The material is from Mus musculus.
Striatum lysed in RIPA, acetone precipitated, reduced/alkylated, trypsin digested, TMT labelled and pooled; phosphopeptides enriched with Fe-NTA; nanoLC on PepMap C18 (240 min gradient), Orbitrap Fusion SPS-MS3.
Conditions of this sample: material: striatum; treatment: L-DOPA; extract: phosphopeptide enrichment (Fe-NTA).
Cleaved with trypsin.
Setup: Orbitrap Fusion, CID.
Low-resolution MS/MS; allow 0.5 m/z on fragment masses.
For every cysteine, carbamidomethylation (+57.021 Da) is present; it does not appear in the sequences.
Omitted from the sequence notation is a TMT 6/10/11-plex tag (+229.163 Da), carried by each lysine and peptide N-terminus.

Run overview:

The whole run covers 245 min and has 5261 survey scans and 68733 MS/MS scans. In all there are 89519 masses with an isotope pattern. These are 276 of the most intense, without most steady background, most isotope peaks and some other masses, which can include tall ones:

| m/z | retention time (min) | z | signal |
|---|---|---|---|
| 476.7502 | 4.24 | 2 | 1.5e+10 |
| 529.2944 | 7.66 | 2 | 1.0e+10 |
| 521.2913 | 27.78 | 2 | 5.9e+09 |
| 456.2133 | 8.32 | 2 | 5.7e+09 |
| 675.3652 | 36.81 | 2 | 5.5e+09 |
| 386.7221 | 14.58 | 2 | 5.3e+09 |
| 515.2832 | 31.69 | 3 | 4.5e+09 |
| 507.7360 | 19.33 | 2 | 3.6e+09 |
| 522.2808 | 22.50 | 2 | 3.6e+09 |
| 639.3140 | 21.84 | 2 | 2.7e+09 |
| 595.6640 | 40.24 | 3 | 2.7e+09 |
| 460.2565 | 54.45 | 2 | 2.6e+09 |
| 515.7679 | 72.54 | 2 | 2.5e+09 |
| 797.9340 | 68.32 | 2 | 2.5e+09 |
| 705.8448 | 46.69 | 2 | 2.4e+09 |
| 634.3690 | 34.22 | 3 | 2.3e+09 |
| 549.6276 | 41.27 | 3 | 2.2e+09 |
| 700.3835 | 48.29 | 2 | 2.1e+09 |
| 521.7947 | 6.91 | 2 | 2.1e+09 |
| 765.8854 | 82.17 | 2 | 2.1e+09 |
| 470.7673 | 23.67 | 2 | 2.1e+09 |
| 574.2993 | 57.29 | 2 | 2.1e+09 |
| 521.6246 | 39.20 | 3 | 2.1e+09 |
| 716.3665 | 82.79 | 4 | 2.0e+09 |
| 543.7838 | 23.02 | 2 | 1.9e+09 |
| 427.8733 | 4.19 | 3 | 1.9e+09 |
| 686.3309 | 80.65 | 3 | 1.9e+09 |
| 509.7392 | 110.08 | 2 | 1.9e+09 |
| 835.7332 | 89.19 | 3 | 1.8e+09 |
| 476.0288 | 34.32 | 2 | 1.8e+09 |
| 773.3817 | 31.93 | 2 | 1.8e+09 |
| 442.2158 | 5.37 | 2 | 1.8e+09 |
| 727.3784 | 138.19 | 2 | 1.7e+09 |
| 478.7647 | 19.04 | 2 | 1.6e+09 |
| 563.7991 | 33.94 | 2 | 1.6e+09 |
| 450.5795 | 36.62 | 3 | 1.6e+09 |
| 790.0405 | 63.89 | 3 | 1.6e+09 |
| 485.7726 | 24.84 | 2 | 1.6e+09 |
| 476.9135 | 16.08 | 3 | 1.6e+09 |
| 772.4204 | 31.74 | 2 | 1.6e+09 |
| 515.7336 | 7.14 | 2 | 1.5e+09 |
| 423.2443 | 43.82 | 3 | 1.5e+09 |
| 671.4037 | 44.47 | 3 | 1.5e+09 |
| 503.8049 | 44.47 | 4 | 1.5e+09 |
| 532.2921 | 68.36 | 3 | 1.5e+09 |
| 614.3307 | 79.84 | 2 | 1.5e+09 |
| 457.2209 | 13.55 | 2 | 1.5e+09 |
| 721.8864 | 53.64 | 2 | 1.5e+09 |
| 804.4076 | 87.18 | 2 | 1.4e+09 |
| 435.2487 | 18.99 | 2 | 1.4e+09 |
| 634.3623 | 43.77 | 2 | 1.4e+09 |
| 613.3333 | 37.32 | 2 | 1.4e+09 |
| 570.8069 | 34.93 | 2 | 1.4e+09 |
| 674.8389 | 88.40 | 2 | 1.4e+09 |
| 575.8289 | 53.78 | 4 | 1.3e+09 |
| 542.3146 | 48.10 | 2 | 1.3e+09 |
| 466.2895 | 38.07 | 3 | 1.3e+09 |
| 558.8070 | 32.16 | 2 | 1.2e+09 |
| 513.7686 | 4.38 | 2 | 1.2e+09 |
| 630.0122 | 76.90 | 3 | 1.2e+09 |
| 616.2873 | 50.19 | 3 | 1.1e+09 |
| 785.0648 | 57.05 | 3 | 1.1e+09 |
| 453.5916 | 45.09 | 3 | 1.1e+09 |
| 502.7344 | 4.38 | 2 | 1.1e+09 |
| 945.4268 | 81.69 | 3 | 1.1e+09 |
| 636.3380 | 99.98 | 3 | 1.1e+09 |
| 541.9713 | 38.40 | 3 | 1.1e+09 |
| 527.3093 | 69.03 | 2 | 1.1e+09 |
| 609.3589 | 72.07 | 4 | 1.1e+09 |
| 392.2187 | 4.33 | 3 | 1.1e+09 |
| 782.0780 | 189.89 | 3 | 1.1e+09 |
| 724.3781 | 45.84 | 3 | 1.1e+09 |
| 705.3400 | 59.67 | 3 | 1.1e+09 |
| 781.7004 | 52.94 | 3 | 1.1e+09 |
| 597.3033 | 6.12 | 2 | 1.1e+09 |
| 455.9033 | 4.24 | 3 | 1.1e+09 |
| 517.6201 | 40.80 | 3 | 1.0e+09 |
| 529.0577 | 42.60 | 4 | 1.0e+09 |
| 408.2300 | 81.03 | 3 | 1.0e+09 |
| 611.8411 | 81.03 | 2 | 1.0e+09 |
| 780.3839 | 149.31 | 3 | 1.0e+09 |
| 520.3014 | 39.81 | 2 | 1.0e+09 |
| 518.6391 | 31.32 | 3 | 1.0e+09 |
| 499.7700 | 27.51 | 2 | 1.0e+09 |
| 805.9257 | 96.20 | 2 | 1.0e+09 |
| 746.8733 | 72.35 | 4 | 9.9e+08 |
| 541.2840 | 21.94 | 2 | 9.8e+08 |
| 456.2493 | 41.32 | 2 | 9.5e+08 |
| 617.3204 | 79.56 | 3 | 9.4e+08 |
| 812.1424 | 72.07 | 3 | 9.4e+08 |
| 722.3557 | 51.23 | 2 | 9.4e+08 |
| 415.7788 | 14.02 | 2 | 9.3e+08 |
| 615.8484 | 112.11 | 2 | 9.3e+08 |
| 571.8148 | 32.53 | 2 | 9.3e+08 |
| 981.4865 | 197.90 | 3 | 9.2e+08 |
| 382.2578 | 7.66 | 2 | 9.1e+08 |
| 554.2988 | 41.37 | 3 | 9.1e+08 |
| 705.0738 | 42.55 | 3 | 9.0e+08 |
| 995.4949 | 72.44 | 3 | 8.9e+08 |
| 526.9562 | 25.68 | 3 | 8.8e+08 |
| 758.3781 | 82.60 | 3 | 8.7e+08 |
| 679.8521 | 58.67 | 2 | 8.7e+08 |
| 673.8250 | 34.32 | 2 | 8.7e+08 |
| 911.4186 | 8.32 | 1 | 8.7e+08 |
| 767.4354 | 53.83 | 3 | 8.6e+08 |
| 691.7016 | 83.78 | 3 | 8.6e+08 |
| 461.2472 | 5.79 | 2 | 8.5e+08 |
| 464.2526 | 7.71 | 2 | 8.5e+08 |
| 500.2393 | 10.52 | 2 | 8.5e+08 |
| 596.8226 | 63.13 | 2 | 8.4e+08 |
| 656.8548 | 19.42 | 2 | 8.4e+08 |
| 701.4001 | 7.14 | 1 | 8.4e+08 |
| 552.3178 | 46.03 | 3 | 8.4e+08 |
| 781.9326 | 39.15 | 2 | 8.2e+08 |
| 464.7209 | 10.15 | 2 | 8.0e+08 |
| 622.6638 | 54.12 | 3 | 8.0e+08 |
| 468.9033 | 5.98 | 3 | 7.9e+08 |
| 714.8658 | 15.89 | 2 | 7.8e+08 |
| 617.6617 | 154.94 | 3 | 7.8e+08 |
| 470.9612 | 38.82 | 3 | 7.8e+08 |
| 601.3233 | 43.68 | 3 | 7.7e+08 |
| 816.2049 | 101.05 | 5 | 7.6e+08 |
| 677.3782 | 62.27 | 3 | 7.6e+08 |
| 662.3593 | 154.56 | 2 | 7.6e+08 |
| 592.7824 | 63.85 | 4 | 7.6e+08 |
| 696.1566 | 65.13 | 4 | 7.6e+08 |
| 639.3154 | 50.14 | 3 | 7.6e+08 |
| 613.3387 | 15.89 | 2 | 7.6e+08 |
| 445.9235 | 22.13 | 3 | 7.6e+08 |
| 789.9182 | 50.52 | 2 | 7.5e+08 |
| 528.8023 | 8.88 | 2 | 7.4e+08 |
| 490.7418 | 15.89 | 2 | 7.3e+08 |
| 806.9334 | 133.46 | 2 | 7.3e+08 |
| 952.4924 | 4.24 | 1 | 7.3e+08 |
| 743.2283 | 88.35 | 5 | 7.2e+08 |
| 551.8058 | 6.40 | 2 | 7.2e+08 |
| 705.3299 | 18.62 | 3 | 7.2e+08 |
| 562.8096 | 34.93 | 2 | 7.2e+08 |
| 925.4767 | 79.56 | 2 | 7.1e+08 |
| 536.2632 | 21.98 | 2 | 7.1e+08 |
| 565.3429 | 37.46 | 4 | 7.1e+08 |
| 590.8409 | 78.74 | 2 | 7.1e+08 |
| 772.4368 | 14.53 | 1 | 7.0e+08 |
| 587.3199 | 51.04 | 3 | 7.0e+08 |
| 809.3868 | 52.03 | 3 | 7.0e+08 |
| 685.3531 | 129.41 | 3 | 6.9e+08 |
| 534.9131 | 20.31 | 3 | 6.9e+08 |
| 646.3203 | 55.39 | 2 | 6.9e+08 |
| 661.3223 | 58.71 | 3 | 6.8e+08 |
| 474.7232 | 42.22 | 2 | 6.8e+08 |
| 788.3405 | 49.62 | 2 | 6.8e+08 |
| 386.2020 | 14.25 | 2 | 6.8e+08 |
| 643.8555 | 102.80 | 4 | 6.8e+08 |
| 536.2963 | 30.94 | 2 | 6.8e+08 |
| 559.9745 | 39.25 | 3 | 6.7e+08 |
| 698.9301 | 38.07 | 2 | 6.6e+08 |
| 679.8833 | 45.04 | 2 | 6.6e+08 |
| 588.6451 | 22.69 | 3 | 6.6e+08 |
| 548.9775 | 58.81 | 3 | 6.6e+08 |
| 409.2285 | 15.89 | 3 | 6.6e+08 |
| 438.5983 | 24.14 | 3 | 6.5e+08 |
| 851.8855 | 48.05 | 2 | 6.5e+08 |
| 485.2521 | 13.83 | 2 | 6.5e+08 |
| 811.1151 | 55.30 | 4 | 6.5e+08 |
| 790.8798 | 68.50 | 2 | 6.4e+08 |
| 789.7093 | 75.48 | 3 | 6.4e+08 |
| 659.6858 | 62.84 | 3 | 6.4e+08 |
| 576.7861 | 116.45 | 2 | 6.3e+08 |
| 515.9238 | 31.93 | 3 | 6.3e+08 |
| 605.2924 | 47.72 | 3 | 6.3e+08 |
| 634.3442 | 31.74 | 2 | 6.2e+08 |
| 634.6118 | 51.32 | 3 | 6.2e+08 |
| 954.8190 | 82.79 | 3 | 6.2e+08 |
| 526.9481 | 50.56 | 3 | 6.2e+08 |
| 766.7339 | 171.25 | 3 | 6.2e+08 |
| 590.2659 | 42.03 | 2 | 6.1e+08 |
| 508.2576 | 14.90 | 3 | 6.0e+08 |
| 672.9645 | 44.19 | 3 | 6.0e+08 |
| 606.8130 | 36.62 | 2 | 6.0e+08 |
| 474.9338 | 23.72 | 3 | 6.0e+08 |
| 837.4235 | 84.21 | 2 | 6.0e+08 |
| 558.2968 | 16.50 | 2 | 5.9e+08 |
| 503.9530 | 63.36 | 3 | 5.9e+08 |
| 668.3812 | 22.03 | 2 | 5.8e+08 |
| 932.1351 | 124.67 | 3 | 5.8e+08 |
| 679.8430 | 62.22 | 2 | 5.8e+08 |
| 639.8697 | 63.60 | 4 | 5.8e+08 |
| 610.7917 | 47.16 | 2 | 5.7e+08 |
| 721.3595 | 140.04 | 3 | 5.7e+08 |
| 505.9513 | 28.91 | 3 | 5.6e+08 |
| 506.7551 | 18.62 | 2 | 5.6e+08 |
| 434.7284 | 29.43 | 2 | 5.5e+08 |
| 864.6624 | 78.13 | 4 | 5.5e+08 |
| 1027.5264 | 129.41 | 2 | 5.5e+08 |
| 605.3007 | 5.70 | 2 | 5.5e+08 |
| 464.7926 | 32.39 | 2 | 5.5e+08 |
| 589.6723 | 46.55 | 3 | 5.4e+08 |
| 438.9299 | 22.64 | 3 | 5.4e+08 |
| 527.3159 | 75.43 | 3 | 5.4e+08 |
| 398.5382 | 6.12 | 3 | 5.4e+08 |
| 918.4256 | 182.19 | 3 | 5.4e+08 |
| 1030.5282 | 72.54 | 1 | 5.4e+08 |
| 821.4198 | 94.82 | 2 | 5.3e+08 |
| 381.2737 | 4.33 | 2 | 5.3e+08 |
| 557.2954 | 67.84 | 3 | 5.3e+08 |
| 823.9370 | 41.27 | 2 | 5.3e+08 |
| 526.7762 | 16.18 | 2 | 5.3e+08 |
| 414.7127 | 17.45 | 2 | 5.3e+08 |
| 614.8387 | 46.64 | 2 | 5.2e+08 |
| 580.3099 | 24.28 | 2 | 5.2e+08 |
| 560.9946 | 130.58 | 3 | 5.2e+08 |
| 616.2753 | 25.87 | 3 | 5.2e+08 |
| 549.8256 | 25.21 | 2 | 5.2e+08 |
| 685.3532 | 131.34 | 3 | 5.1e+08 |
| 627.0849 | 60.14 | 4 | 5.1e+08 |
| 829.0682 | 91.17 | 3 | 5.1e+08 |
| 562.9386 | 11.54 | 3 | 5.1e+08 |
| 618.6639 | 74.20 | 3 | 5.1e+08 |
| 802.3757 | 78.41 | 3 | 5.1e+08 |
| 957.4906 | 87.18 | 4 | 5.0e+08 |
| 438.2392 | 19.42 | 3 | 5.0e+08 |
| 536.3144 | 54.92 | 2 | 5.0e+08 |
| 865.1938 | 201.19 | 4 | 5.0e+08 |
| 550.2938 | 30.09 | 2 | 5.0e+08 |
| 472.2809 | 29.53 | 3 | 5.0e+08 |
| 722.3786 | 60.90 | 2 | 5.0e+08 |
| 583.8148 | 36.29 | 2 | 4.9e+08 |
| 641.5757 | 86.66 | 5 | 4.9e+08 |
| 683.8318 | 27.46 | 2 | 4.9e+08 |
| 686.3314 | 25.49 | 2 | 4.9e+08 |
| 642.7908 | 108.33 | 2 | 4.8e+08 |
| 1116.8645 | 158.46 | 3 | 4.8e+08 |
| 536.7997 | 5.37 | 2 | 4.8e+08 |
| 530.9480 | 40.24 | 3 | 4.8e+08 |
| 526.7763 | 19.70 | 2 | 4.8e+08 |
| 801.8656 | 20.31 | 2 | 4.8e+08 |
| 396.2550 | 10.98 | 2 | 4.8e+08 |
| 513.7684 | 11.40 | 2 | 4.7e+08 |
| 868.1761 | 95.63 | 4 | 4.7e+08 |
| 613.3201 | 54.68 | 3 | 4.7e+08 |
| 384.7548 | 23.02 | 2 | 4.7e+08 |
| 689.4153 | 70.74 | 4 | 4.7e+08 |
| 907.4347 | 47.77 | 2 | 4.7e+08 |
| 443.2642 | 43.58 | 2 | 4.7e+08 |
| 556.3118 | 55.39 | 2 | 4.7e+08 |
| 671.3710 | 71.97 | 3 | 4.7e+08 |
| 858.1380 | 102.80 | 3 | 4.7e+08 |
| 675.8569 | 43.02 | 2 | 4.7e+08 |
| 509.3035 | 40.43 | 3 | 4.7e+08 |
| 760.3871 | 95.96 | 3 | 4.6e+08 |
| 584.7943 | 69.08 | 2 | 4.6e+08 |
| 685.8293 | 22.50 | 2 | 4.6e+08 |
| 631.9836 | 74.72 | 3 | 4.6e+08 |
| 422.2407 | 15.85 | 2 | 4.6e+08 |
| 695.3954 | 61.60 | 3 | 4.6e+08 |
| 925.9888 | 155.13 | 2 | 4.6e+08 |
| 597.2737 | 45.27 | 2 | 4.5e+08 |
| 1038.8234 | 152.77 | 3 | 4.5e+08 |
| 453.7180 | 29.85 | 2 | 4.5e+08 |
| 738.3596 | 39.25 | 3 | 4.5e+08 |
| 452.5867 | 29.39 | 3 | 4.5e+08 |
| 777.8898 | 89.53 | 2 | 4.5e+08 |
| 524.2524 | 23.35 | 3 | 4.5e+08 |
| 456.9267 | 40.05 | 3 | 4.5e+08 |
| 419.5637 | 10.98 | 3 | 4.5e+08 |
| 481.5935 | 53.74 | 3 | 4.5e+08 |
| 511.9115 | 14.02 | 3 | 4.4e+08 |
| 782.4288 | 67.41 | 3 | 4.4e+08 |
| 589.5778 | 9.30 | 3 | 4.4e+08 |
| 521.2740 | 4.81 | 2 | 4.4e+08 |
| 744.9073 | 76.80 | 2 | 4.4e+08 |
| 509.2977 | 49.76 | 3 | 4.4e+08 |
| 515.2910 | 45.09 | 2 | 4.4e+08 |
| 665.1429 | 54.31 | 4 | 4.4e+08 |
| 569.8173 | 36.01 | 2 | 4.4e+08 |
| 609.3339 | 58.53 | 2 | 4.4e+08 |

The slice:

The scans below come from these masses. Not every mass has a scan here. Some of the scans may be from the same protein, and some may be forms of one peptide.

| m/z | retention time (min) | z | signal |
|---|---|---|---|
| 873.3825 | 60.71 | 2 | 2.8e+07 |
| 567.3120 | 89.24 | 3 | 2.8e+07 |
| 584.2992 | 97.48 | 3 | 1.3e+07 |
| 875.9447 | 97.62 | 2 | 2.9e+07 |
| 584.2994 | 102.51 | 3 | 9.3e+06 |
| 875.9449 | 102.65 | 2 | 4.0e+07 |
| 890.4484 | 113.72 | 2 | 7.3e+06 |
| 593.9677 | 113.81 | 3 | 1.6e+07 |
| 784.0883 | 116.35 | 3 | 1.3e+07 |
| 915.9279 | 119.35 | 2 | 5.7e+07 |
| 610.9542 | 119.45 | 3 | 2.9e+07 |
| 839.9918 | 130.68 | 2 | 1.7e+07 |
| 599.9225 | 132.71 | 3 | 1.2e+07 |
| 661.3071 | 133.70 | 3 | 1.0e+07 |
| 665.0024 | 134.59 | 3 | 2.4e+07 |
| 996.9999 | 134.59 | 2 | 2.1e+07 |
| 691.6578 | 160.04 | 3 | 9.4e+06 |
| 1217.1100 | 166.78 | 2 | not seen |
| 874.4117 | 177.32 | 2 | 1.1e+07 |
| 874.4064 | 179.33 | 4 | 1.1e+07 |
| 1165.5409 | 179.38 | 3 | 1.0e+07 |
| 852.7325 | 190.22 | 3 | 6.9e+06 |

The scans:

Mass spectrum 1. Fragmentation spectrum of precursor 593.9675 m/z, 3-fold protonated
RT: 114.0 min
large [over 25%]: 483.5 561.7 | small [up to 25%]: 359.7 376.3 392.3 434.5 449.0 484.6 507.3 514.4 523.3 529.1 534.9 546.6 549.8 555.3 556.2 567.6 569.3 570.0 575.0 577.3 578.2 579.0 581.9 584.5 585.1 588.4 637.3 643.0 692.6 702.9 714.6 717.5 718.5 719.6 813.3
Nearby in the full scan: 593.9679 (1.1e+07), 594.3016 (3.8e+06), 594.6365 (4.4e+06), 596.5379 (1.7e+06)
Labelled peaks:
| m/z | ion |
|---|---|
| 376.3 | y1 +K |
| 507.3 | y2 +M |
| 717.5 | y4 +PL |
| 392.3 | b4++ |
| 449.0 | b5++ +L |
| 637.3 | b8++ +S[Phospho]PL |
| 483.5 | b6-H3PO4++ |
| 523.3 | b6-H2O++ |
| 561.7 | precursor-H3PO4+++ |
| 718.5 | y4 isotope |
Suggested sequence: S[Phospho]TERLS[Phospho]PLMK
ID confidence: 0.85
Also possible: ST[Phospho]ERLS[Phospho]PLMK (confidence 0.15)

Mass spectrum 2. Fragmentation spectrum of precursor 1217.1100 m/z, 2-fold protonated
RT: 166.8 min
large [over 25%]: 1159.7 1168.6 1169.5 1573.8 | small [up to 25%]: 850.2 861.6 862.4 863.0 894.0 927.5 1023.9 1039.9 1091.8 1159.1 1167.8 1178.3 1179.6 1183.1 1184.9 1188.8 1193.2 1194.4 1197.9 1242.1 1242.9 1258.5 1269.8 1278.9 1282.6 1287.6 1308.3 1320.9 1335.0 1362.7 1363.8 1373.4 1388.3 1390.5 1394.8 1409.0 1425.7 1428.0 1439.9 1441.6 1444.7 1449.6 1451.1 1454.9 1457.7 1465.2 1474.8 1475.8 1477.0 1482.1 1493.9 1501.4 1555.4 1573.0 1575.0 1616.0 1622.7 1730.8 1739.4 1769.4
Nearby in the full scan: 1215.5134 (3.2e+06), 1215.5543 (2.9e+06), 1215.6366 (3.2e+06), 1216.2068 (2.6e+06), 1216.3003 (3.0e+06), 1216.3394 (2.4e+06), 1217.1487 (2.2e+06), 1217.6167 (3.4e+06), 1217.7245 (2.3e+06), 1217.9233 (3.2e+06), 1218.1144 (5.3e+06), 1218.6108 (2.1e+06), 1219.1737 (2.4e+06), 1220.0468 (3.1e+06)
Labelled peaks:
| m/z | ion |
|---|---|
| 861.6 | y5 |
| 1457.7 | b12 |
| 927.5 | b8-H2O |
| 1258.5 | b11-H3PO4 |
| 1474.8 | b13-H3PO4 |
Suggested sequence: GGLEGQSSIS[Phospho]MTDPQFLK
ID confidence: 0.20
Also possible: GGLEGQSS[Phospho]ISMTDPQFLK (confidence 0.15); GGLEGQS[Phospho]SISMTDPQFLK (confidence 0.15); GGLEGQSSISMT[Phospho]DPQFLK (confidence 0.05)

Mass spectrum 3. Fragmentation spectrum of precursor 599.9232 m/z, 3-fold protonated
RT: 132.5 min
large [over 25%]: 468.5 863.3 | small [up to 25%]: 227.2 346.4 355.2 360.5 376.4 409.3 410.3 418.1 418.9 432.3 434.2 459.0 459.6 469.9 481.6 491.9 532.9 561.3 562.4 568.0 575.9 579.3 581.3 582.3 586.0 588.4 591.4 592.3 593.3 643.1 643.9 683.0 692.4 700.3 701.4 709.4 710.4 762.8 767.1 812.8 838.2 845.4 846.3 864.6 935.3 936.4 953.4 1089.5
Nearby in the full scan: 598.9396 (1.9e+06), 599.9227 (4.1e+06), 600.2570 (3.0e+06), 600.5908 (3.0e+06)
Labelled peaks:
| m/z | ion |
|---|---|
| 434.2 | y3 +CVR |
| 581.3 | y4 +F |
| 709.4 | y5 +Q |
| 355.2 | y5++ |
| 935.3 | y7 +PE |
| 468.5 | y7++ |
| 700.3 | b4 |
| 863.3 | b5 +Y |
| 683.0 | b9++ |
| 762.8 | b10++ +C |
| 845.4 | b5-H2O |
| 710.4 | y5 isotope |
| 846.3 | b5-H2O isotope |
Suggested sequence: S[Phospho]MDGYPEQFCVR
ID confidence: 0.90
Also possible: SMDGY[Phospho]PEQFCVR (confidence 0.10)

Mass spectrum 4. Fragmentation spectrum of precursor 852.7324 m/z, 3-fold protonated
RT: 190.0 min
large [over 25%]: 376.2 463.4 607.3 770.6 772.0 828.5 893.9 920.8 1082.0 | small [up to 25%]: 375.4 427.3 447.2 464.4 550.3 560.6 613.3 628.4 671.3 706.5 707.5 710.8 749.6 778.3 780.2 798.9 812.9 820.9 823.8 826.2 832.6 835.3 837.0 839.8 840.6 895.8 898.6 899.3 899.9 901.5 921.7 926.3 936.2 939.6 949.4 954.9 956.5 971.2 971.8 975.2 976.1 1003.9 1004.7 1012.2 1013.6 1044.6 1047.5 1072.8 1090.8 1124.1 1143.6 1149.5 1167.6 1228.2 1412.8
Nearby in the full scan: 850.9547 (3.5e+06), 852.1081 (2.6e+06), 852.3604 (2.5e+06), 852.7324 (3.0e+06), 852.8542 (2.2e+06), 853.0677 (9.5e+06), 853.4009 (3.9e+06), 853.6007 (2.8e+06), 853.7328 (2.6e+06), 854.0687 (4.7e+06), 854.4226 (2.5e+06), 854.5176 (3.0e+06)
Labelled peaks:
| m/z | ion |
|---|---|
| 376.2 | y1 +K |
| 463.4 | y2 +S |
| 550.3 | y3 +S |
| 607.3 | y4 +G |
| 770.6 | y5 +Y |
| 901.5 | y6 +M |
| 939.6 | b6 |
| 1167.6 | b8 +LD |
| 706.5 | b10++ +DE |
| 772.0 | b11++ +M |
| 828.5 | b12++ +L |
| 893.9 | b13++ +M |
| 1003.9 | b15++ +YG |
| 1090.8 | b17++ +SS |
| 427.3 | b2-H2O |
| 613.3 | b4-H3PO4 |
| 1149.5 | b8-H2O |
| 926.3 | b14-H3PO4++ |
| 954.9 | b15-H3PO4++ |
| 1082.0 | b17-H2O++ |
| 1047.5 | b16++ or y16-H2O++ |
| 464.4 | y2 isotope |
Suggested sequence: SQS[Phospho]VPMLDDEMLMYGSSK
ID confidence: 0.65
Also possible: S[Phospho]QSVPMLDDEMLMYGSSK (confidence 0.30)

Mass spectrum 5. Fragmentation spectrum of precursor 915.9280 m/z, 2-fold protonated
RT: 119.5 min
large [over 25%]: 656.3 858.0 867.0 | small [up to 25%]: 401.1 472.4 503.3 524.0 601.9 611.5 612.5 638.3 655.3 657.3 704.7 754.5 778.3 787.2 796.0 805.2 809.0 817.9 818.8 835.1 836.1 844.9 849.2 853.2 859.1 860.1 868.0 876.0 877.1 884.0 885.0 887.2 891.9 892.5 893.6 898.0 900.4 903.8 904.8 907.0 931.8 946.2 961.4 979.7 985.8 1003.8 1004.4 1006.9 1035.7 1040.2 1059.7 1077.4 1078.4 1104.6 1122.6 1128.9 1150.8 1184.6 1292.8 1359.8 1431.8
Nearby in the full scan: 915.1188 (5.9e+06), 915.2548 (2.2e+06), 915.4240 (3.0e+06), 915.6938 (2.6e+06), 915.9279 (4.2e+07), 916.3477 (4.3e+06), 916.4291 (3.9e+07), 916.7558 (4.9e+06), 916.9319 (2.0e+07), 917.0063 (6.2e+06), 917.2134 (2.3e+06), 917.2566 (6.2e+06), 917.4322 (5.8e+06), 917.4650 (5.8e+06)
Labelled peaks:
| m/z | ion |
|---|---|
| 401.1 | y3 +PER |
| 611.5 | y5 +PL |
| 778.3 | y6 +S[Phospho] |
| 1077.4 | y9 +PTT |
| 472.4 | b2 +LE |
| 754.5 | b4 +TT[Phospho] |
| 979.7 | y9-H3PO4 |
| 656.3 | b4-H3PO4 |
| 1122.6 | b8-H3PO4 |
| 867.0 | precursor-H3PO4++ |
| 907.0 | precursor-H2O++ |
| 612.5 | y5 isotope |
| 657.3 | b4-H3PO4 isotope |
| 1078.4 | y9 isotope |
Suggested sequence: LETT[Phospho]PTTS[Phospho]PLPER
ID confidence: 0.75
Also possible: LET[Phospho]TPTTS[Phospho]PLPER (confidence 0.05); LETT[Phospho]PTT[Phospho]SPLPER (confidence 0.05)

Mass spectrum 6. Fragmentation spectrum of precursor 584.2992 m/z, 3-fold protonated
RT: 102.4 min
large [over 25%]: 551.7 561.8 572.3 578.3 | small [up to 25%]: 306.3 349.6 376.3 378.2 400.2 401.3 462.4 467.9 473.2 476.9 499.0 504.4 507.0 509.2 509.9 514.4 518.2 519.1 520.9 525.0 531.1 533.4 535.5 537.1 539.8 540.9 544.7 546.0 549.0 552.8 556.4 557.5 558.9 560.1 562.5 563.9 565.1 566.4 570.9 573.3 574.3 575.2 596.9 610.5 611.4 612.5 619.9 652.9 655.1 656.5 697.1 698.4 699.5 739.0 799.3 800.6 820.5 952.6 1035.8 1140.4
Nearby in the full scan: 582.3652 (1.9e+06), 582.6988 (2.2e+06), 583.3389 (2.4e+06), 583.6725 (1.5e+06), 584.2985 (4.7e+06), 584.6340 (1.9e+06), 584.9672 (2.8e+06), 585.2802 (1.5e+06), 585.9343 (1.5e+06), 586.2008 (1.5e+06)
Labelled peaks:
| m/z | ion |
|---|---|
| 401.3 | y3 +PER |
| 514.4 | y4 +L |
| 611.4 | y5 +P |
| 306.3 | y5++ |
| 698.4 | y6 +S |
| 349.6 | y6++ |
| 799.3 | y7 +T |
| 400.2 | y7++ |
| 499.0 | y9++ +PT |
| 952.6 | b6 |
| 476.9 | b6++ |
| 1140.4 | b8 +TS |
| 518.2 | b7-H2O++ |
| 561.8 | b8-H2O++ |
| 551.7 | precursor-H3PO4+++ |
| 578.3 | precursor-H2O+++ |
| 612.5 | y5 isotope |
| 699.5 | y6 isotope |
Suggested sequence: LETT[Phospho]PTTSPLPER
ID confidence: 0.95

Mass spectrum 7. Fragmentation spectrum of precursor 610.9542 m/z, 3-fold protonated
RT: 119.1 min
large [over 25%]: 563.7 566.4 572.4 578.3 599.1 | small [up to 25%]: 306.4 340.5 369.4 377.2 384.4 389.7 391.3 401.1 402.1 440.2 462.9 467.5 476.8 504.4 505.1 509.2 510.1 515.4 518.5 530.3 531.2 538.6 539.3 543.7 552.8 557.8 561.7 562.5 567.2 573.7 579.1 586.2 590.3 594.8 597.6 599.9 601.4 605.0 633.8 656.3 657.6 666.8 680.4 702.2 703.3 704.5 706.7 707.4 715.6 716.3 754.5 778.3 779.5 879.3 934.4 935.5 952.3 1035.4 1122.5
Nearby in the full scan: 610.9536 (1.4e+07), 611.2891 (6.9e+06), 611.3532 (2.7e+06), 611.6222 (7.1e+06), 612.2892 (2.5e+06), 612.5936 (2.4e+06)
Relative to scan 6, the neutral mass is about 79.96 Da heavier. Recurring here: that scan's b6, b6++ and y3. Shifted by that mass, divided by the ion's charge: scan 6's y6 to 778.3, y6++ to 389.7, y7 to 879.3, y7++ to 440.2, y9++ to 539.3.
Labelled peaks:
| m/z | ion |
|---|---|
| 401.1 | y3 +PER |
| 778.3 | y6 +S[Phospho]PL |
| 389.7 | y6++ |
| 879.3 | y7 +T |
| 440.2 | y7++ |
| 539.3 | y9++ +PT |
| 754.5 | b4 |
| 952.3 | b6 +PT |
| 476.8 | b6++ |
| 391.3 | y7-H3PO4++ |
| 656.3 | b4-H3PO4 |
| 934.4 | b6-H2O |
| 1035.4 | b7-H2O |
| 518.5 | b7-H2O++ |
| 1122.5 | b8-H3PO4 |
| 561.7 | b8-H3PO4++ |
| 666.8 | b10-H3PO4++ |
| 578.3 | precursor-H3PO4+++ |
| 402.1 | y3 isotope |
| 935.5 | b6-H2O isotope |
Suggested sequence: LETT[Phospho]PTTS[Phospho]PLPER
ID confidence: 0.85
Also possible: LET[Phospho]TPTTS[Phospho]PLPER (confidence 0.10)

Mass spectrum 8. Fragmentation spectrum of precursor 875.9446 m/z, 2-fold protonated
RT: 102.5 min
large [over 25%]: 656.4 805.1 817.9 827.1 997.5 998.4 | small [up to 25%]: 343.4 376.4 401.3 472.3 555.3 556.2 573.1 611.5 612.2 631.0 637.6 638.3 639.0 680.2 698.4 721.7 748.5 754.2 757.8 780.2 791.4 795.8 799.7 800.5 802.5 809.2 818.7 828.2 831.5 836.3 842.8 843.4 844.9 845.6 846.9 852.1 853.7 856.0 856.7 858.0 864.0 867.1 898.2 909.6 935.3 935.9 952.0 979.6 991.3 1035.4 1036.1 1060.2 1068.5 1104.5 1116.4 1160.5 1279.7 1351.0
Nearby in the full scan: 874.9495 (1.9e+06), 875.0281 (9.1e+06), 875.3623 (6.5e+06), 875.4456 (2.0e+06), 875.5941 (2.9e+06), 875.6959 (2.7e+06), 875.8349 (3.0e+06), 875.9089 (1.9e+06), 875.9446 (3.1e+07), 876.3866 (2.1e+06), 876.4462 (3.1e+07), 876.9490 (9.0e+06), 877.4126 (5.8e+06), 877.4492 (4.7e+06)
Same neutral mass as scan 6, at another charge and at about the same time. Recurring here: that scan's y3, y5 and y6.
Labelled peaks:
| m/z | ion |
|---|---|
| 401.3 | y3 +PER |
| 611.5 | y5 +PL |
| 698.4 | y6 +S |
| 997.5 | y9 +PTT |
| 1279.7 | y11 +TT[Phospho] |
| 343.4 | b1 +L |
| 472.3 | b2 +E |
| 979.6 | y9-H2O |
| 1160.5 | y10-H2O |
| 555.3 | b3-H2O |
| 656.4 | b4-H3PO4 |
| 1035.4 | b7-H2O |
| 827.1 | precursor-H3PO4++ |
| 867.1 | precursor-H2O++ |
| 998.4 | y9 isotope |
Suggested sequence: LETT[Phospho]PTTSPLPER
ID confidence: 0.95

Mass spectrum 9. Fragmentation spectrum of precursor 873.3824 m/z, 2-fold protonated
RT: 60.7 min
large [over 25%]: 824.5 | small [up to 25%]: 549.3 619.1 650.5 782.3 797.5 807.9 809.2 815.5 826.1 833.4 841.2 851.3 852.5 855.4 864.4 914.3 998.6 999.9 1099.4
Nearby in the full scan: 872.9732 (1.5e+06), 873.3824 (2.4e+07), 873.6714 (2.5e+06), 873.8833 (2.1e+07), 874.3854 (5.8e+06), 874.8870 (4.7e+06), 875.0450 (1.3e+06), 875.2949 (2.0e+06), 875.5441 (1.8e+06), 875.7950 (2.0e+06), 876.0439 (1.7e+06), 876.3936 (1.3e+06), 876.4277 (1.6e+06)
Labelled peaks:
| m/z | ion |
|---|---|
| 549.3 | b3-H3PO4 |
| 824.5 | precursor-H3PO4++ |
| 864.4 | precursor-H2O++ |
Suggested sequence: SYS[Phospho]TESYGASQTR
ID confidence: 0.40
Also possible: S[Phospho]YSTESYGASQTR (confidence 0.35); SYSTES[Phospho]YGASQTR (confidence 0.05)

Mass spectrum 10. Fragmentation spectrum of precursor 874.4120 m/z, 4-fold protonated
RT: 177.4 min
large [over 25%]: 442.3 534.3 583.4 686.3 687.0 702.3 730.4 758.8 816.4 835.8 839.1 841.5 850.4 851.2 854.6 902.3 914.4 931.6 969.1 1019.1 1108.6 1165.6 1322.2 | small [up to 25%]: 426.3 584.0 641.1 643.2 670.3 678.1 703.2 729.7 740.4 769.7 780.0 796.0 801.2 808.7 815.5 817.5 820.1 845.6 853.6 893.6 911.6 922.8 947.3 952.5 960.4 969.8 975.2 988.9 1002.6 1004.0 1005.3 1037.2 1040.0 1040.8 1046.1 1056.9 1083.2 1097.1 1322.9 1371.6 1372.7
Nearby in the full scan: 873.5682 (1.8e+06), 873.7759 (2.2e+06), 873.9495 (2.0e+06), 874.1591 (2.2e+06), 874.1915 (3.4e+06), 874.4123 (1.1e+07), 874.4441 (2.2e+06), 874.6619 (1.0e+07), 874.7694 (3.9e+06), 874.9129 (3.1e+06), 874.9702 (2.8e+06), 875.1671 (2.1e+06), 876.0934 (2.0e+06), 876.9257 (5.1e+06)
Labelled peaks:
| m/z | ion |
|---|---|
| 442.3 | y4 |
| 702.3 | y6 +PY |
| 816.4 | y7 +N |
| 1002.6 | y8 +W |
| 1371.6 | y12 |
| 686.3 | y12++ |
| 1108.6 | y20++ |
| 643.2 | b4 |
| 911.6 | b14++ |
| 969.1 | b15++ +D |
| 969.8 | b16-H3PO4++ |
| 703.2 | y6 isotope |
| 1372.7 | y12 isotope |
Suggested sequence: TPSQQS[Phospho]NILDNGQEDVSPSGQWNPYPLGR with an M+1 precursor
ID confidence: 0.35
Also possible: T[Phospho]PSQQSNILDNGQEDVSPSGQWNPYPLGR with an M+1 precursor (confidence 0.30); TPS[Phospho]QQSNILDNGQEDVSPSGQWNPYPLGR with an M+1 precursor (confidence 0.25)

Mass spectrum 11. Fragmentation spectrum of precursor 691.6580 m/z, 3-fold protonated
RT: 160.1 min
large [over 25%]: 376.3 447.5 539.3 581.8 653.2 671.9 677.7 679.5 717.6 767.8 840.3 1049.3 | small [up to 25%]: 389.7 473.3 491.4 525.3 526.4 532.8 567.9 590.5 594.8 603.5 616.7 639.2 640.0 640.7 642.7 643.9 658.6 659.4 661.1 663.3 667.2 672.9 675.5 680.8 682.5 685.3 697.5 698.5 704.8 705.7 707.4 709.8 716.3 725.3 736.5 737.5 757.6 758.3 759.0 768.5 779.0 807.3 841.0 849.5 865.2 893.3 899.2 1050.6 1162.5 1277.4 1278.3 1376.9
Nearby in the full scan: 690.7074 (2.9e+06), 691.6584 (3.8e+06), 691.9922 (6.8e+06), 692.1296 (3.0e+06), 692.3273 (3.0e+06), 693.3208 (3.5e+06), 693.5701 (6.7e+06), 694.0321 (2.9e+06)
Labelled peaks:
| m/z | ion |
|---|---|
| 376.3 | y1 +K |
| 539.3 | y2 +Y |
| 1049.3 | b6 |
| 1162.5 | b7 +I |
| 581.8 | b7++ |
| 1277.4 | b8 +D |
| 639.2 | b8++ |
| 717.6 | b10++ +VG |
| 767.8 | b11++ +T |
| 849.5 | b12++ +Y |
| 682.5 | y10-H2O++ |
| 707.4 | b4-H3PO4 |
| 532.8 | b7-H3PO4++ |
| 590.5 | b8-H3PO4++ |
| 759.0 | b11-H2O++ |
| 840.3 | b12-H2O++ |
| 525.3 | b2 or b6++ |
| 1278.3 | b8 isotope |
Suggested sequence: S[Phospho]QS[Phospho]IDEIDVGTYK
ID confidence: 0.99

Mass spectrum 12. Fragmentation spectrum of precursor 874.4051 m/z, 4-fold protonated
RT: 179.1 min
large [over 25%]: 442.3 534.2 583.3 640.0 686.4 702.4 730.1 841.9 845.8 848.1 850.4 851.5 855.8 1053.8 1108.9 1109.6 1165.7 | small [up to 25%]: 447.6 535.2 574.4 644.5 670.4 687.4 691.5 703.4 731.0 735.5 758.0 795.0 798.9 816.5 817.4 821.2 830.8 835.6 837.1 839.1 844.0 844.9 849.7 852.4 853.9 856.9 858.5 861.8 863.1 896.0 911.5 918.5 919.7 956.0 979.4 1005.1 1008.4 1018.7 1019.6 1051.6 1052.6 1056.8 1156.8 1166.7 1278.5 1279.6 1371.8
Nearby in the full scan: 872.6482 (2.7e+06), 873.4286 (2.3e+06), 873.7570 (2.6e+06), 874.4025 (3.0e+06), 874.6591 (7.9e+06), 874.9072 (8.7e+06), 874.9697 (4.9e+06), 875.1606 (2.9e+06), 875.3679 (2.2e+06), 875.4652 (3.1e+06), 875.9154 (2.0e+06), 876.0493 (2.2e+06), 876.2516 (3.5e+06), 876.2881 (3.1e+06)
Labelled peaks:
| m/z | ion |
|---|---|
| 442.3 | y4 |
| 702.4 | y6 +PY |
| 816.5 | y7 +N |
| 1371.8 | y12 |
| 686.4 | y12++ |
| 730.1 | y13++ +S |
| 837.1 | y15++ +DV |
| 1051.6 | y19++ |
| 1108.9 | y20++ +D |
| 1165.7 | y21++ +L |
| 851.5 | b5 |
| 1278.5 | b9 |
| 640.0 | b9++ |
| 863.1 | b14-H3PO4++ |
| 850.4 | precursor-H3PO4++++ |
| 703.4 | y6 isotope |
| 852.4 | b5 isotope |
| 1279.6 | b9 isotope |
Suggested sequence: TPS[Phospho]QQSNILDN[Deamidated]GQEDVSPSGQWNPYPLGR
ID confidence: 0.70
Also possible: TPS[Phospho]QQSNILDNGQEDVSPSGQWN[Deamidated]PYPLGR (confidence 0.05)

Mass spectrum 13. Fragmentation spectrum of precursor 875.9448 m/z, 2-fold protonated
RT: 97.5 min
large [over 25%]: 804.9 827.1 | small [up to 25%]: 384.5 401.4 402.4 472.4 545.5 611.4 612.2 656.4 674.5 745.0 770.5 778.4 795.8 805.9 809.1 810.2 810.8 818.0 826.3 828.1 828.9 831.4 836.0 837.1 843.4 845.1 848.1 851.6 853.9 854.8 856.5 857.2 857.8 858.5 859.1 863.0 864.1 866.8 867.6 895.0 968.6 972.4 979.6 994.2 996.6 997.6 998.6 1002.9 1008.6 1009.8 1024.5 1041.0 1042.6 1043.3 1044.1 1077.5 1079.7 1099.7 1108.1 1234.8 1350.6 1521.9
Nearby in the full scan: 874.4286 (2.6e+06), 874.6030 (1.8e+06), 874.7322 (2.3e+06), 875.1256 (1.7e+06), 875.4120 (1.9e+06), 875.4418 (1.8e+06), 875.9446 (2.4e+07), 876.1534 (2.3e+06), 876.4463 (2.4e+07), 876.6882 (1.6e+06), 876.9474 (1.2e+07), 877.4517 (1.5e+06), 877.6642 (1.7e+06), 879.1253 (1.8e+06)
Labelled peaks:
| m/z | ion |
|---|---|
| 401.4 | y3 +PER |
| 611.4 | y5 +PL |
| 1077.5 | y9 |
| 674.5 | b4 |
| 1350.6 | b10 |
| 979.6 | y9-H3PO4 |
| 656.4 | b4-H2O |
| 1042.6 | b8-H3PO4 |
| 827.1 | precursor-H3PO4++ |
| 402.4 | y3 isotope |
Suggested sequence: LETTPTTS[Phospho]PLPER
ID confidence: 0.80

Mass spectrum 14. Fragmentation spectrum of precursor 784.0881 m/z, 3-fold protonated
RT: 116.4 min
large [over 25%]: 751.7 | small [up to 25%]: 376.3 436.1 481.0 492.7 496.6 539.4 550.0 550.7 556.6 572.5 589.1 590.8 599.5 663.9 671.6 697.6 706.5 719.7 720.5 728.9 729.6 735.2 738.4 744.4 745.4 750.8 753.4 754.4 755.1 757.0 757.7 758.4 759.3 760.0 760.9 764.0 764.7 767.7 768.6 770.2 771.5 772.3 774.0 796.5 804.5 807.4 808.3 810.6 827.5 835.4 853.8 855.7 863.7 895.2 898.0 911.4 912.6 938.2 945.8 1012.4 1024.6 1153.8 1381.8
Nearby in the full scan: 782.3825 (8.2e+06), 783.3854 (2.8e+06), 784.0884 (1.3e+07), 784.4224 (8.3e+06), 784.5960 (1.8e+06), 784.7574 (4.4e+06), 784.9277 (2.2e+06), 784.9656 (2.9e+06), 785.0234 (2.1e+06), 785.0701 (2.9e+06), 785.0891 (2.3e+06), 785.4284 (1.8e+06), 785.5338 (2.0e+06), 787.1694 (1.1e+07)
Labelled peaks:
| m/z | ion |
|---|---|
| 376.3 | y1 +K |
| 539.4 | y2 +Y |
| 697.6 | y4 +GT |
| 796.5 | y5 +V |
| 911.4 | y6 +D |
| 1024.6 | y7 +I |
| 1153.8 | y8 +E |
| 1381.8 | y10 +ID |
| 599.5 | b6++ |
| 663.9 | b7++ +E |
| 827.5 | b10++ +IDV |
| 550.7 | b6-H3PO4++ |
| 671.6 | b8-H3PO4++ |
| 728.9 | b9-H3PO4++ |
| 751.7 | precursor-H3PO4+++ |
| 912.6 | y6 isotope |
Suggested sequence: KSQS[Phospho]IDEIDVGTYK
ID confidence: 0.55
Also possible: KS[Phospho]QSIDEIDVGTYK (confidence 0.40)

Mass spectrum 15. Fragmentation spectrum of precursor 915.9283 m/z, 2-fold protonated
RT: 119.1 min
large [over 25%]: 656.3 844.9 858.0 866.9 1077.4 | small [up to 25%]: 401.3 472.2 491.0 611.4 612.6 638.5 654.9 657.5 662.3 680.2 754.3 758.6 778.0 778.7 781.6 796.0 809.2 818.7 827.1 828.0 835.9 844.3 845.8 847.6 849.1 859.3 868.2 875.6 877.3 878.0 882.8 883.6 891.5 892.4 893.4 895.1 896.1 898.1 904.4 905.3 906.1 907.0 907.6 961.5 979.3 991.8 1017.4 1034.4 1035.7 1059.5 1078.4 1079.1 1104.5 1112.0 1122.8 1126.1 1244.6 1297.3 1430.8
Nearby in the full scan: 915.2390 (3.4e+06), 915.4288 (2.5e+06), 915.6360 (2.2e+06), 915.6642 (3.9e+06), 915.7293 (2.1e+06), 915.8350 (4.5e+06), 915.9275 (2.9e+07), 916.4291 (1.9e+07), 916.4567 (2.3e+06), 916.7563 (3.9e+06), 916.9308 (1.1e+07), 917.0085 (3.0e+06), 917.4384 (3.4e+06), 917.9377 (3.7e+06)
Relative to scan 8, the neutral mass is about 79.97 Da heavier. The peaks in common include that scan's b2, y3 and y5. Moved by the same mass: scan 8's y9 to 1077.4.
Labelled peaks:
| m/z | ion |
|---|---|
| 401.3 | y3 +PER |
| 611.4 | y5 +PL |
| 1077.4 | y9 |
| 472.2 | b2 +LE |
| 1430.8 | b10 |
| 781.6 | y7-H3PO4 |
| 1059.5 | y9-H2O |
| 656.3 | b4-H3PO4 |
| 1035.7 | b7-H2O |
| 1122.8 | b8-H3PO4 |
| 866.9 | precursor-H3PO4++ |
| 907.0 | precursor-H2O++ |
| 612.6 | y5 isotope |
| 657.5 | b4-H3PO4 isotope |
| 1078.4 | y9 isotope |
Suggested sequence: LETT[Phospho]PTTS[Phospho]PLPER
ID confidence: 0.75
Also possible: LETT[Phospho]PTT[Phospho]SPLPER (confidence 0.10); LET[Phospho]TPTTS[Phospho]PLPER (confidence 0.05)

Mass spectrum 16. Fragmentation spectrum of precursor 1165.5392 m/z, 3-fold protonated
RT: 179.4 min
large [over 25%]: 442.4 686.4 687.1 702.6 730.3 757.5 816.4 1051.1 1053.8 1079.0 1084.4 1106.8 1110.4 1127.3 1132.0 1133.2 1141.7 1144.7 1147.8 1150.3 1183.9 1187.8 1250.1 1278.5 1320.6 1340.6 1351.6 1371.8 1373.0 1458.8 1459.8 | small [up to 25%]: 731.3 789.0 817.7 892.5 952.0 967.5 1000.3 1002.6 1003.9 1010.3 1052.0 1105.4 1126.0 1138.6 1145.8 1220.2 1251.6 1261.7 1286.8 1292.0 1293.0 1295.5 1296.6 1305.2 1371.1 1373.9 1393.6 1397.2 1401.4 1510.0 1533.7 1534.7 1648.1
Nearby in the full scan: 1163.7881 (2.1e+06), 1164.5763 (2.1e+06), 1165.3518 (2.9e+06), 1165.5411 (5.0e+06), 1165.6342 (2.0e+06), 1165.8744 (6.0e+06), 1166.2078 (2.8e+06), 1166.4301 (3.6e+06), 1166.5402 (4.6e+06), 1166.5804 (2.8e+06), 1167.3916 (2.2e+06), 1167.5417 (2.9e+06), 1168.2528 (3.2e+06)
Labelled peaks:
| m/z | ion |
|---|---|
| 442.4 | y4 |
| 702.6 | y6 +PY |
| 816.4 | y7 +N |
| 1002.6 | y8 +W |
| 1187.8 | y10 +GQ |
| 1371.8 | y12 +PS |
| 686.4 | y12++ |
| 1458.8 | y13 +S |
| 730.3 | y13++ |
| 1278.5 | b9 |
| 1393.6 | b10 +D |
| 892.5 | y16-H2O++ |
| 1261.7 | b9-NH3 |
| 1010.3 | b16-H2O++ |
| 1053.8 | b17-H2O++ |
| 1133.2 | precursor-H3PO4+++ |
| 1373.0 | y12 isotope |
| 1459.8 | y13 isotope |
Suggested sequence: TPS[Phospho]QQSNILDN[Deamidated]GQEDVSPSGQWNPYPLGR
ID confidence: 0.60
Also possible: TPS[Phospho]QQSN[Deamidated]ILDNGQEDVSPSGQWNPYPLGR (confidence 0.10)

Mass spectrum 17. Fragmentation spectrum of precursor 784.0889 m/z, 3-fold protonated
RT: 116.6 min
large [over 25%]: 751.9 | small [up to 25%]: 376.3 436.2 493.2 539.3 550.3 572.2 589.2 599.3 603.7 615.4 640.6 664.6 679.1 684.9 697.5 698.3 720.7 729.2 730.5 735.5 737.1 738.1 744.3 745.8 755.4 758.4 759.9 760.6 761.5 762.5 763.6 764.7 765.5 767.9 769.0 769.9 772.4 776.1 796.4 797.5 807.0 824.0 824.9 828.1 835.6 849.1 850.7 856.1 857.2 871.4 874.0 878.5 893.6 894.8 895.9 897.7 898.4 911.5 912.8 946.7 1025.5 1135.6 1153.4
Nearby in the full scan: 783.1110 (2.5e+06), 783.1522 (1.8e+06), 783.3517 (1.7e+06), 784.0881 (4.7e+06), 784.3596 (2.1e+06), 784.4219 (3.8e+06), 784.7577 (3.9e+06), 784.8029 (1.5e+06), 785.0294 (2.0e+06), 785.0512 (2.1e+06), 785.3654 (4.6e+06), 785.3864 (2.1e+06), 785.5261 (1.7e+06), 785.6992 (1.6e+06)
Labelled peaks:
| m/z | ion |
|---|---|
| 376.3 | y1 +K |
| 539.3 | y2 +Y |
| 697.5 | y4 +GT |
| 796.4 | y5 +V |
| 911.5 | y6 +D |
| 599.3 | b6++ |
| 436.2 | b4-H3PO4++ |
| 550.3 | b6-H3PO4++ |
| 729.2 | b9-H3PO4++ |
| 807.0 | b11-H3PO4++ |
| 751.9 | precursor-H3PO4+++ |
| 698.3 | y4 isotope |
Suggested sequence: KSQS[Phospho]IDEIDVGTYK
ID confidence: 0.65
Also possible: KS[Phospho]QSIDEIDVGTYK (confidence 0.30)

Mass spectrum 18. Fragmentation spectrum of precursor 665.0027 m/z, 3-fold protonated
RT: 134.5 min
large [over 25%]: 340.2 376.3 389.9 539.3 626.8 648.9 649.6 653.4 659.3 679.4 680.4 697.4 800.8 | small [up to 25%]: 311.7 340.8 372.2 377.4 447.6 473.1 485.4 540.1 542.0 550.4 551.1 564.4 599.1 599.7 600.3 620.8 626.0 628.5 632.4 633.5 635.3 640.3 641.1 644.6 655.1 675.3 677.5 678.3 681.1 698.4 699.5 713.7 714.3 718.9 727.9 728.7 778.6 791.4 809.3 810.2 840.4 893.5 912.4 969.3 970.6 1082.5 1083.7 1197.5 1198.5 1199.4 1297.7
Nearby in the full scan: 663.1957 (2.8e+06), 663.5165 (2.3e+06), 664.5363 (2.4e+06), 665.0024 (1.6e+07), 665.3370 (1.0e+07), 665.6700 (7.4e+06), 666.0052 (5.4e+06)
Against scan 11, this peptide measures about 79.97 Da lighter. The peaks in common include scan 11's y1 and y2. Moved by the same mass, divided by the ion's charge: scan 11's b6 to 969.3, b7 to 1082.5, b7++ to 542.0, b8 to 1197.5, b10++ to 677.5.
Labelled peaks:
| m/z | ion |
|---|---|
| 376.3 | y1 +K |
| 539.3 | y2 +Y |
| 640.3 | y3 +T |
| 697.4 | y4 +G |
| 635.3 | y9++ |
| 840.4 | b5 |
| 969.3 | b6 +E |
| 485.4 | b6++ |
| 1082.5 | b7 +I |
| 542.0 | b7++ |
| 1197.5 | b8 +D |
| 648.9 | b9++ +V |
| 677.5 | b10++ +G |
| 727.9 | b11++ +T |
| 809.3 | b12++ +Y |
| 893.5 | y6-H2O |
| 626.0 | y9-H2O++ |
| 550.4 | b8-H3PO4++ |
| 1198.5 | b9-H3PO4 |
| 600.3 | b9-H3PO4++ |
| 628.5 | b10-H3PO4++ |
| 718.9 | b11-H2O++ |
| 659.3 | precursor-H2O+++ |
| 377.4 | y1 isotope |
| 641.1 | y3 isotope |
| 698.4 | y4 isotope |
| 1199.4 | b9-H3PO4 isotope |
Suggested sequence: SQS[Phospho]IDEIDVGTYK
ID confidence: 0.70
Also possible: S[Phospho]QSIDEIDVGTYK (confidence 0.25)

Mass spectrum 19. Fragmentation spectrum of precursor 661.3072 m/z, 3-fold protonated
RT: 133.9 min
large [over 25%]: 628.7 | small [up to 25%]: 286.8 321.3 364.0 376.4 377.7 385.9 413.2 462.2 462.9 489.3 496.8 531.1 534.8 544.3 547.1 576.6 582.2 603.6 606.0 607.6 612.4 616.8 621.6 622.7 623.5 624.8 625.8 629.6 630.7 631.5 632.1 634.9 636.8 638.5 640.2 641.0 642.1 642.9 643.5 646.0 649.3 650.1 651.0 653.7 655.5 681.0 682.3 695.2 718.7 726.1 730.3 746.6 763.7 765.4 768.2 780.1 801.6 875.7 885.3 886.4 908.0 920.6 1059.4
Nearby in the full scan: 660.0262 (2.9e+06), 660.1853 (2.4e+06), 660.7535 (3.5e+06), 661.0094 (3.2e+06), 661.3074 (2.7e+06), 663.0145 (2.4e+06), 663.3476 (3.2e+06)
Labelled peaks:
| m/z | ion |
|---|---|
| 885.3 | y7 |
| 1059.4 | y9 +SS |
| 622.7 | y11++ +LA |
| 286.8 | b3++ +RAD |
| 321.3 | b4-H3PO4++ |
| 377.7 | b5-H3PO4++ |
| 413.2 | b6-H3PO4++ |
| 681.0 | b11-H3PO4++ |
| 544.3 | a3 |
| 628.7 | precursor-H3PO4+++ |
| 886.4 | y7 isotope |
Suggested sequence: RADS[Phospho]LASSTEMAMFR
ID confidence: 0.99

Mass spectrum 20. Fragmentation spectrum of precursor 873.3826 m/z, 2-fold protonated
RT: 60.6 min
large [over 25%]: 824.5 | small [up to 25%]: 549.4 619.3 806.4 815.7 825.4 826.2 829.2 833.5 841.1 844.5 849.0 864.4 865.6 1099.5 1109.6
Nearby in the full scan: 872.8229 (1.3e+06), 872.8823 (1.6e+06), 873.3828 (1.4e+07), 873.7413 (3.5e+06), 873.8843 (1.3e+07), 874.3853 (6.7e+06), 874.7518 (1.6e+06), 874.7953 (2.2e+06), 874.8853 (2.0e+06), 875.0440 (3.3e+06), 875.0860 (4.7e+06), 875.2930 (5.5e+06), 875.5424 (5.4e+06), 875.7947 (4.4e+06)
Labelled peaks:
| m/z | ion |
|---|---|
| 549.4 | b3-H3PO4 |
| 824.5 | precursor-H3PO4++ |
| 864.4 | precursor-H2O++ |
Suggested sequence: SYS[Phospho]TESYGASQTR
ID confidence: 0.30
Also possible: S[Phospho]YSTESYGASQTR (confidence 0.25)

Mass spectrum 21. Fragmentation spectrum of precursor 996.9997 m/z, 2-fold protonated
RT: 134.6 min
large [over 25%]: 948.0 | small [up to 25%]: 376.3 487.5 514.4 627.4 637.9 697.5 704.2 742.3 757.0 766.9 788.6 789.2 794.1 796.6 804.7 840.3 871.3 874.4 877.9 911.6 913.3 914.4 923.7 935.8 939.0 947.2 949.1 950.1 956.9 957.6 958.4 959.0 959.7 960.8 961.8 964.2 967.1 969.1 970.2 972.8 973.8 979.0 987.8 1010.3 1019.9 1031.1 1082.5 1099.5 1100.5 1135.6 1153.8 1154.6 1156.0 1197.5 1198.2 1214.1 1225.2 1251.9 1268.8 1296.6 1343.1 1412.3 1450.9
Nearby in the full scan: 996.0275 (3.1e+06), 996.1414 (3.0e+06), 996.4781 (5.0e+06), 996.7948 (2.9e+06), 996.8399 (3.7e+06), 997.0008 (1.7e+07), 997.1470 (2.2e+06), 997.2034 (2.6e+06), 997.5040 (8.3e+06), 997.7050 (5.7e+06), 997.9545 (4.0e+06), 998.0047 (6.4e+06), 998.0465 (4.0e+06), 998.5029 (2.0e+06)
Against scan 11, the neutral mass is about 79.97 Da lighter. Recurring here: that scan's y1. Shifted by that mass: scan 11's b7 to 1082.5, b8 to 1197.5.
Labelled peaks:
| m/z | ion |
|---|---|
| 376.3 | y1 +K |
| 697.5 | y4 +GTY |
| 796.6 | y5 +V |
| 911.6 | y6 +D |
| 1153.8 | y8 +EI |
| 1268.8 | y9 +D |
| 840.3 | b5 |
| 1082.5 | b7 +EI |
| 1197.5 | b8 +D |
| 1296.6 | b9 +V |
| 1135.6 | y8-H2O |
| 1450.9 | y11-H3PO4 |
| 514.4 | b3-H3PO4 |
| 627.4 | b4-H3PO4 |
| 742.3 | b5-H3PO4 |
| 1099.5 | b8-H3PO4 |
| 948.0 | precursor-H3PO4++ |
| 1100.5 | b8-H3PO4 isotope |
| 1154.6 | y8 isotope |
Suggested sequence: SQS[Phospho]IDEIDVGTYK
ID confidence: 0.65
Also possible: S[Phospho]QSIDEIDVGTYK (confidence 0.35)

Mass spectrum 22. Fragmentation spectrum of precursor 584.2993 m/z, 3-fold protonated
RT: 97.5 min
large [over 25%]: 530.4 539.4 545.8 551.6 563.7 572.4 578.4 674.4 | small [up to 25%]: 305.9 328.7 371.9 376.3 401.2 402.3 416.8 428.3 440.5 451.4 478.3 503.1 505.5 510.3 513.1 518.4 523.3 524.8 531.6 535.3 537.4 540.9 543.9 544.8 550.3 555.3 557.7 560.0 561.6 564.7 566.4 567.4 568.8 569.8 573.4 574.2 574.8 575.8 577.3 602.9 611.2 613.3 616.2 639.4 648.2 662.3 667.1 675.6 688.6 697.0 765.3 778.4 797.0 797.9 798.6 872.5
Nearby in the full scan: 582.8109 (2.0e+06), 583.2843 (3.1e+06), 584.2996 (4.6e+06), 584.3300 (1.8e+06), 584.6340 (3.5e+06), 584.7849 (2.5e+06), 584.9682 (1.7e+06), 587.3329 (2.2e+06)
Compared with scan 7, this peptide measures about 79.96 Da lighter. Recurring here: scan 7's y3, y6, y7++ and y9++. Moved by the same mass: scan 7's b4 to 674.4, b6 to 872.5.
Labelled peaks:
| m/z | ion |
|---|---|
| 401.2 | y3 +PER |
| 778.4 | y6 +S[Phospho]PL |
| 440.5 | y7++ +T |
| 539.4 | y9++ +PT |
| 674.4 | b4 |
| 872.5 | b6 +PT |
| 530.4 | y9-H2O++ |
| 555.3 | b3-H2O |
| 551.6 | precursor-H3PO4+++ |
| 578.4 | precursor-H2O+++ |
| 402.3 | y3 isotope |
Suggested sequence: LETTPTTS[Phospho]PLPER
ID confidence: 0.85
Also possible: LETTPTT[Phospho]SPLPER (confidence 0.05)

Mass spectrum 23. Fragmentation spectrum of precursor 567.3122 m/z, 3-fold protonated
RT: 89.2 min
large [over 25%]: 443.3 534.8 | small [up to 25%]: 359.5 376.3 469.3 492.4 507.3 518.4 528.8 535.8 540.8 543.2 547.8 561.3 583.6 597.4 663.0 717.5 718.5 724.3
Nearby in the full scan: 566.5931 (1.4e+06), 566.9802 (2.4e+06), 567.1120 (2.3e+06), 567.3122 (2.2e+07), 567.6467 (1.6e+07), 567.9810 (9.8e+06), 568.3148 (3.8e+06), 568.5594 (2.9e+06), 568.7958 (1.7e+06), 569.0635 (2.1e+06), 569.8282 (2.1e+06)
Against scan 1, this peptide measures about 79.97 Da lighter. The peaks in common include that scan's y1, y2 and y4.
Labelled peaks:
| m/z | ion |
|---|---|
| 376.3 | y1 +K |
| 507.3 | y2 +M |
| 717.5 | y4 +PL |
| 540.8 | b7++ |
| 663.0 | b9++ +LM |
| 534.8 | precursor-H3PO4+++ |
| 718.5 | y4 isotope |
Suggested sequence: STERLS[Phospho]PLMK
ID confidence: 0.75
Also possible: S[Phospho]TERLSPLMK (confidence 0.10); ST[Phospho]ERLSPLMK (confidence 0.05)

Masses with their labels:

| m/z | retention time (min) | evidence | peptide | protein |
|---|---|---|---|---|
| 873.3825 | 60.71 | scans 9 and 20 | SYS[Phospho]TESYGASQTR (only a guess) | Lrrc7, if the peptide is right |
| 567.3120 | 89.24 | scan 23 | STERLS[Phospho]PLMK (site uncertain) | Lrrc7 |
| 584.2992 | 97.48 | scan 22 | LETTPTTS[Phospho]PLPER (site uncertain) | Lrrc7 |
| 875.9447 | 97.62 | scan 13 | LETTPTTS[Phospho]PLPER (uncertain) | Lrrc7, if the peptide is right |
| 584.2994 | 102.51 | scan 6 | LETT[Phospho]PTTSPLPER | Lrrc7 |
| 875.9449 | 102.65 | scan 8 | LETT[Phospho]PTTSPLPER | Lrrc7 |
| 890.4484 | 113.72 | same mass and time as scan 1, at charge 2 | S[Phospho]TERLS[Phospho]PLMK (site uncertain) | Lrrc7 |
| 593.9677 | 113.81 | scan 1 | S[Phospho]TERLS[Phospho]PLMK (site uncertain) | Lrrc7 |
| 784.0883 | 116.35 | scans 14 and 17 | KSQS[Phospho]IDEIDVGTYK (site uncertain) | Lrrc7 |
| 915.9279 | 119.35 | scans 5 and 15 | LETT[Phospho]PTTS[Phospho]PLPER (site uncertain) | Lrrc7 |
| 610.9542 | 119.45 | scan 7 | LETT[Phospho]PTTS[Phospho]PLPER (site uncertain) | Lrrc7 |
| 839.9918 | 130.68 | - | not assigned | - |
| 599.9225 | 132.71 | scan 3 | S[Phospho]MDGYPEQFCVR (site uncertain) | Lrrc7 |
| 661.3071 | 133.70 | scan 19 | RADS[Phospho]LASSTEMAMFR | Lrrc7 |
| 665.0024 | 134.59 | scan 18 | SQS[Phospho]IDEIDVGTYK (site uncertain) | Lrrc7 |
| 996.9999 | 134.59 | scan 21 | SQS[Phospho]IDEIDVGTYK (site uncertain) | Lrrc7 |
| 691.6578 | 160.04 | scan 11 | S[Phospho]QS[Phospho]IDEIDVGTYK | Lrrc7 |
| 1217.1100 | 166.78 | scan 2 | GGLEGQSSIS[Phospho]MTDPQFLK (only a guess) | Lrrc7, if the peptide is right |
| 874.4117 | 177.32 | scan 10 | TPSQQS[Phospho]NILDNGQEDVSPSGQWNPYPLGR with an M+1 precursor (site uncertain) | Lrrc7 |
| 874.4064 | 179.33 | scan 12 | TPS[Phospho]QQSNILDN[Deamidated]GQEDVSPSGQWNPYPLGR (uncertain) | Lrrc7, if the peptide is right |
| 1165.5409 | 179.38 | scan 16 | TPS[Phospho]QQSNILDN[Deamidated]GQEDVSPSGQWNPYPLGR (uncertain) | Lrrc7, if the peptide is right |
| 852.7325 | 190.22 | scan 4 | SQS[Phospho]VPMLDDEMLMYGSSK (site uncertain) | Lrrc7 |

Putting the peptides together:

- Scans 1, 3, 4, 5, 6, 7, 8, 10, 11, 14, 15, 17, 18, 19, 21, 22 and 23: 8 peptides of Leucine-rich repeat-containing protein 7 (Lrrc7, Q80TE7). These scans cover residues 862-874, 928-937, 946-959, 997-1014, 1115-1129, 1286-1314 and 1392-1403 of its 1490 residues. Scans 2, 9, 12, 13, 16 and 20 may belong here too.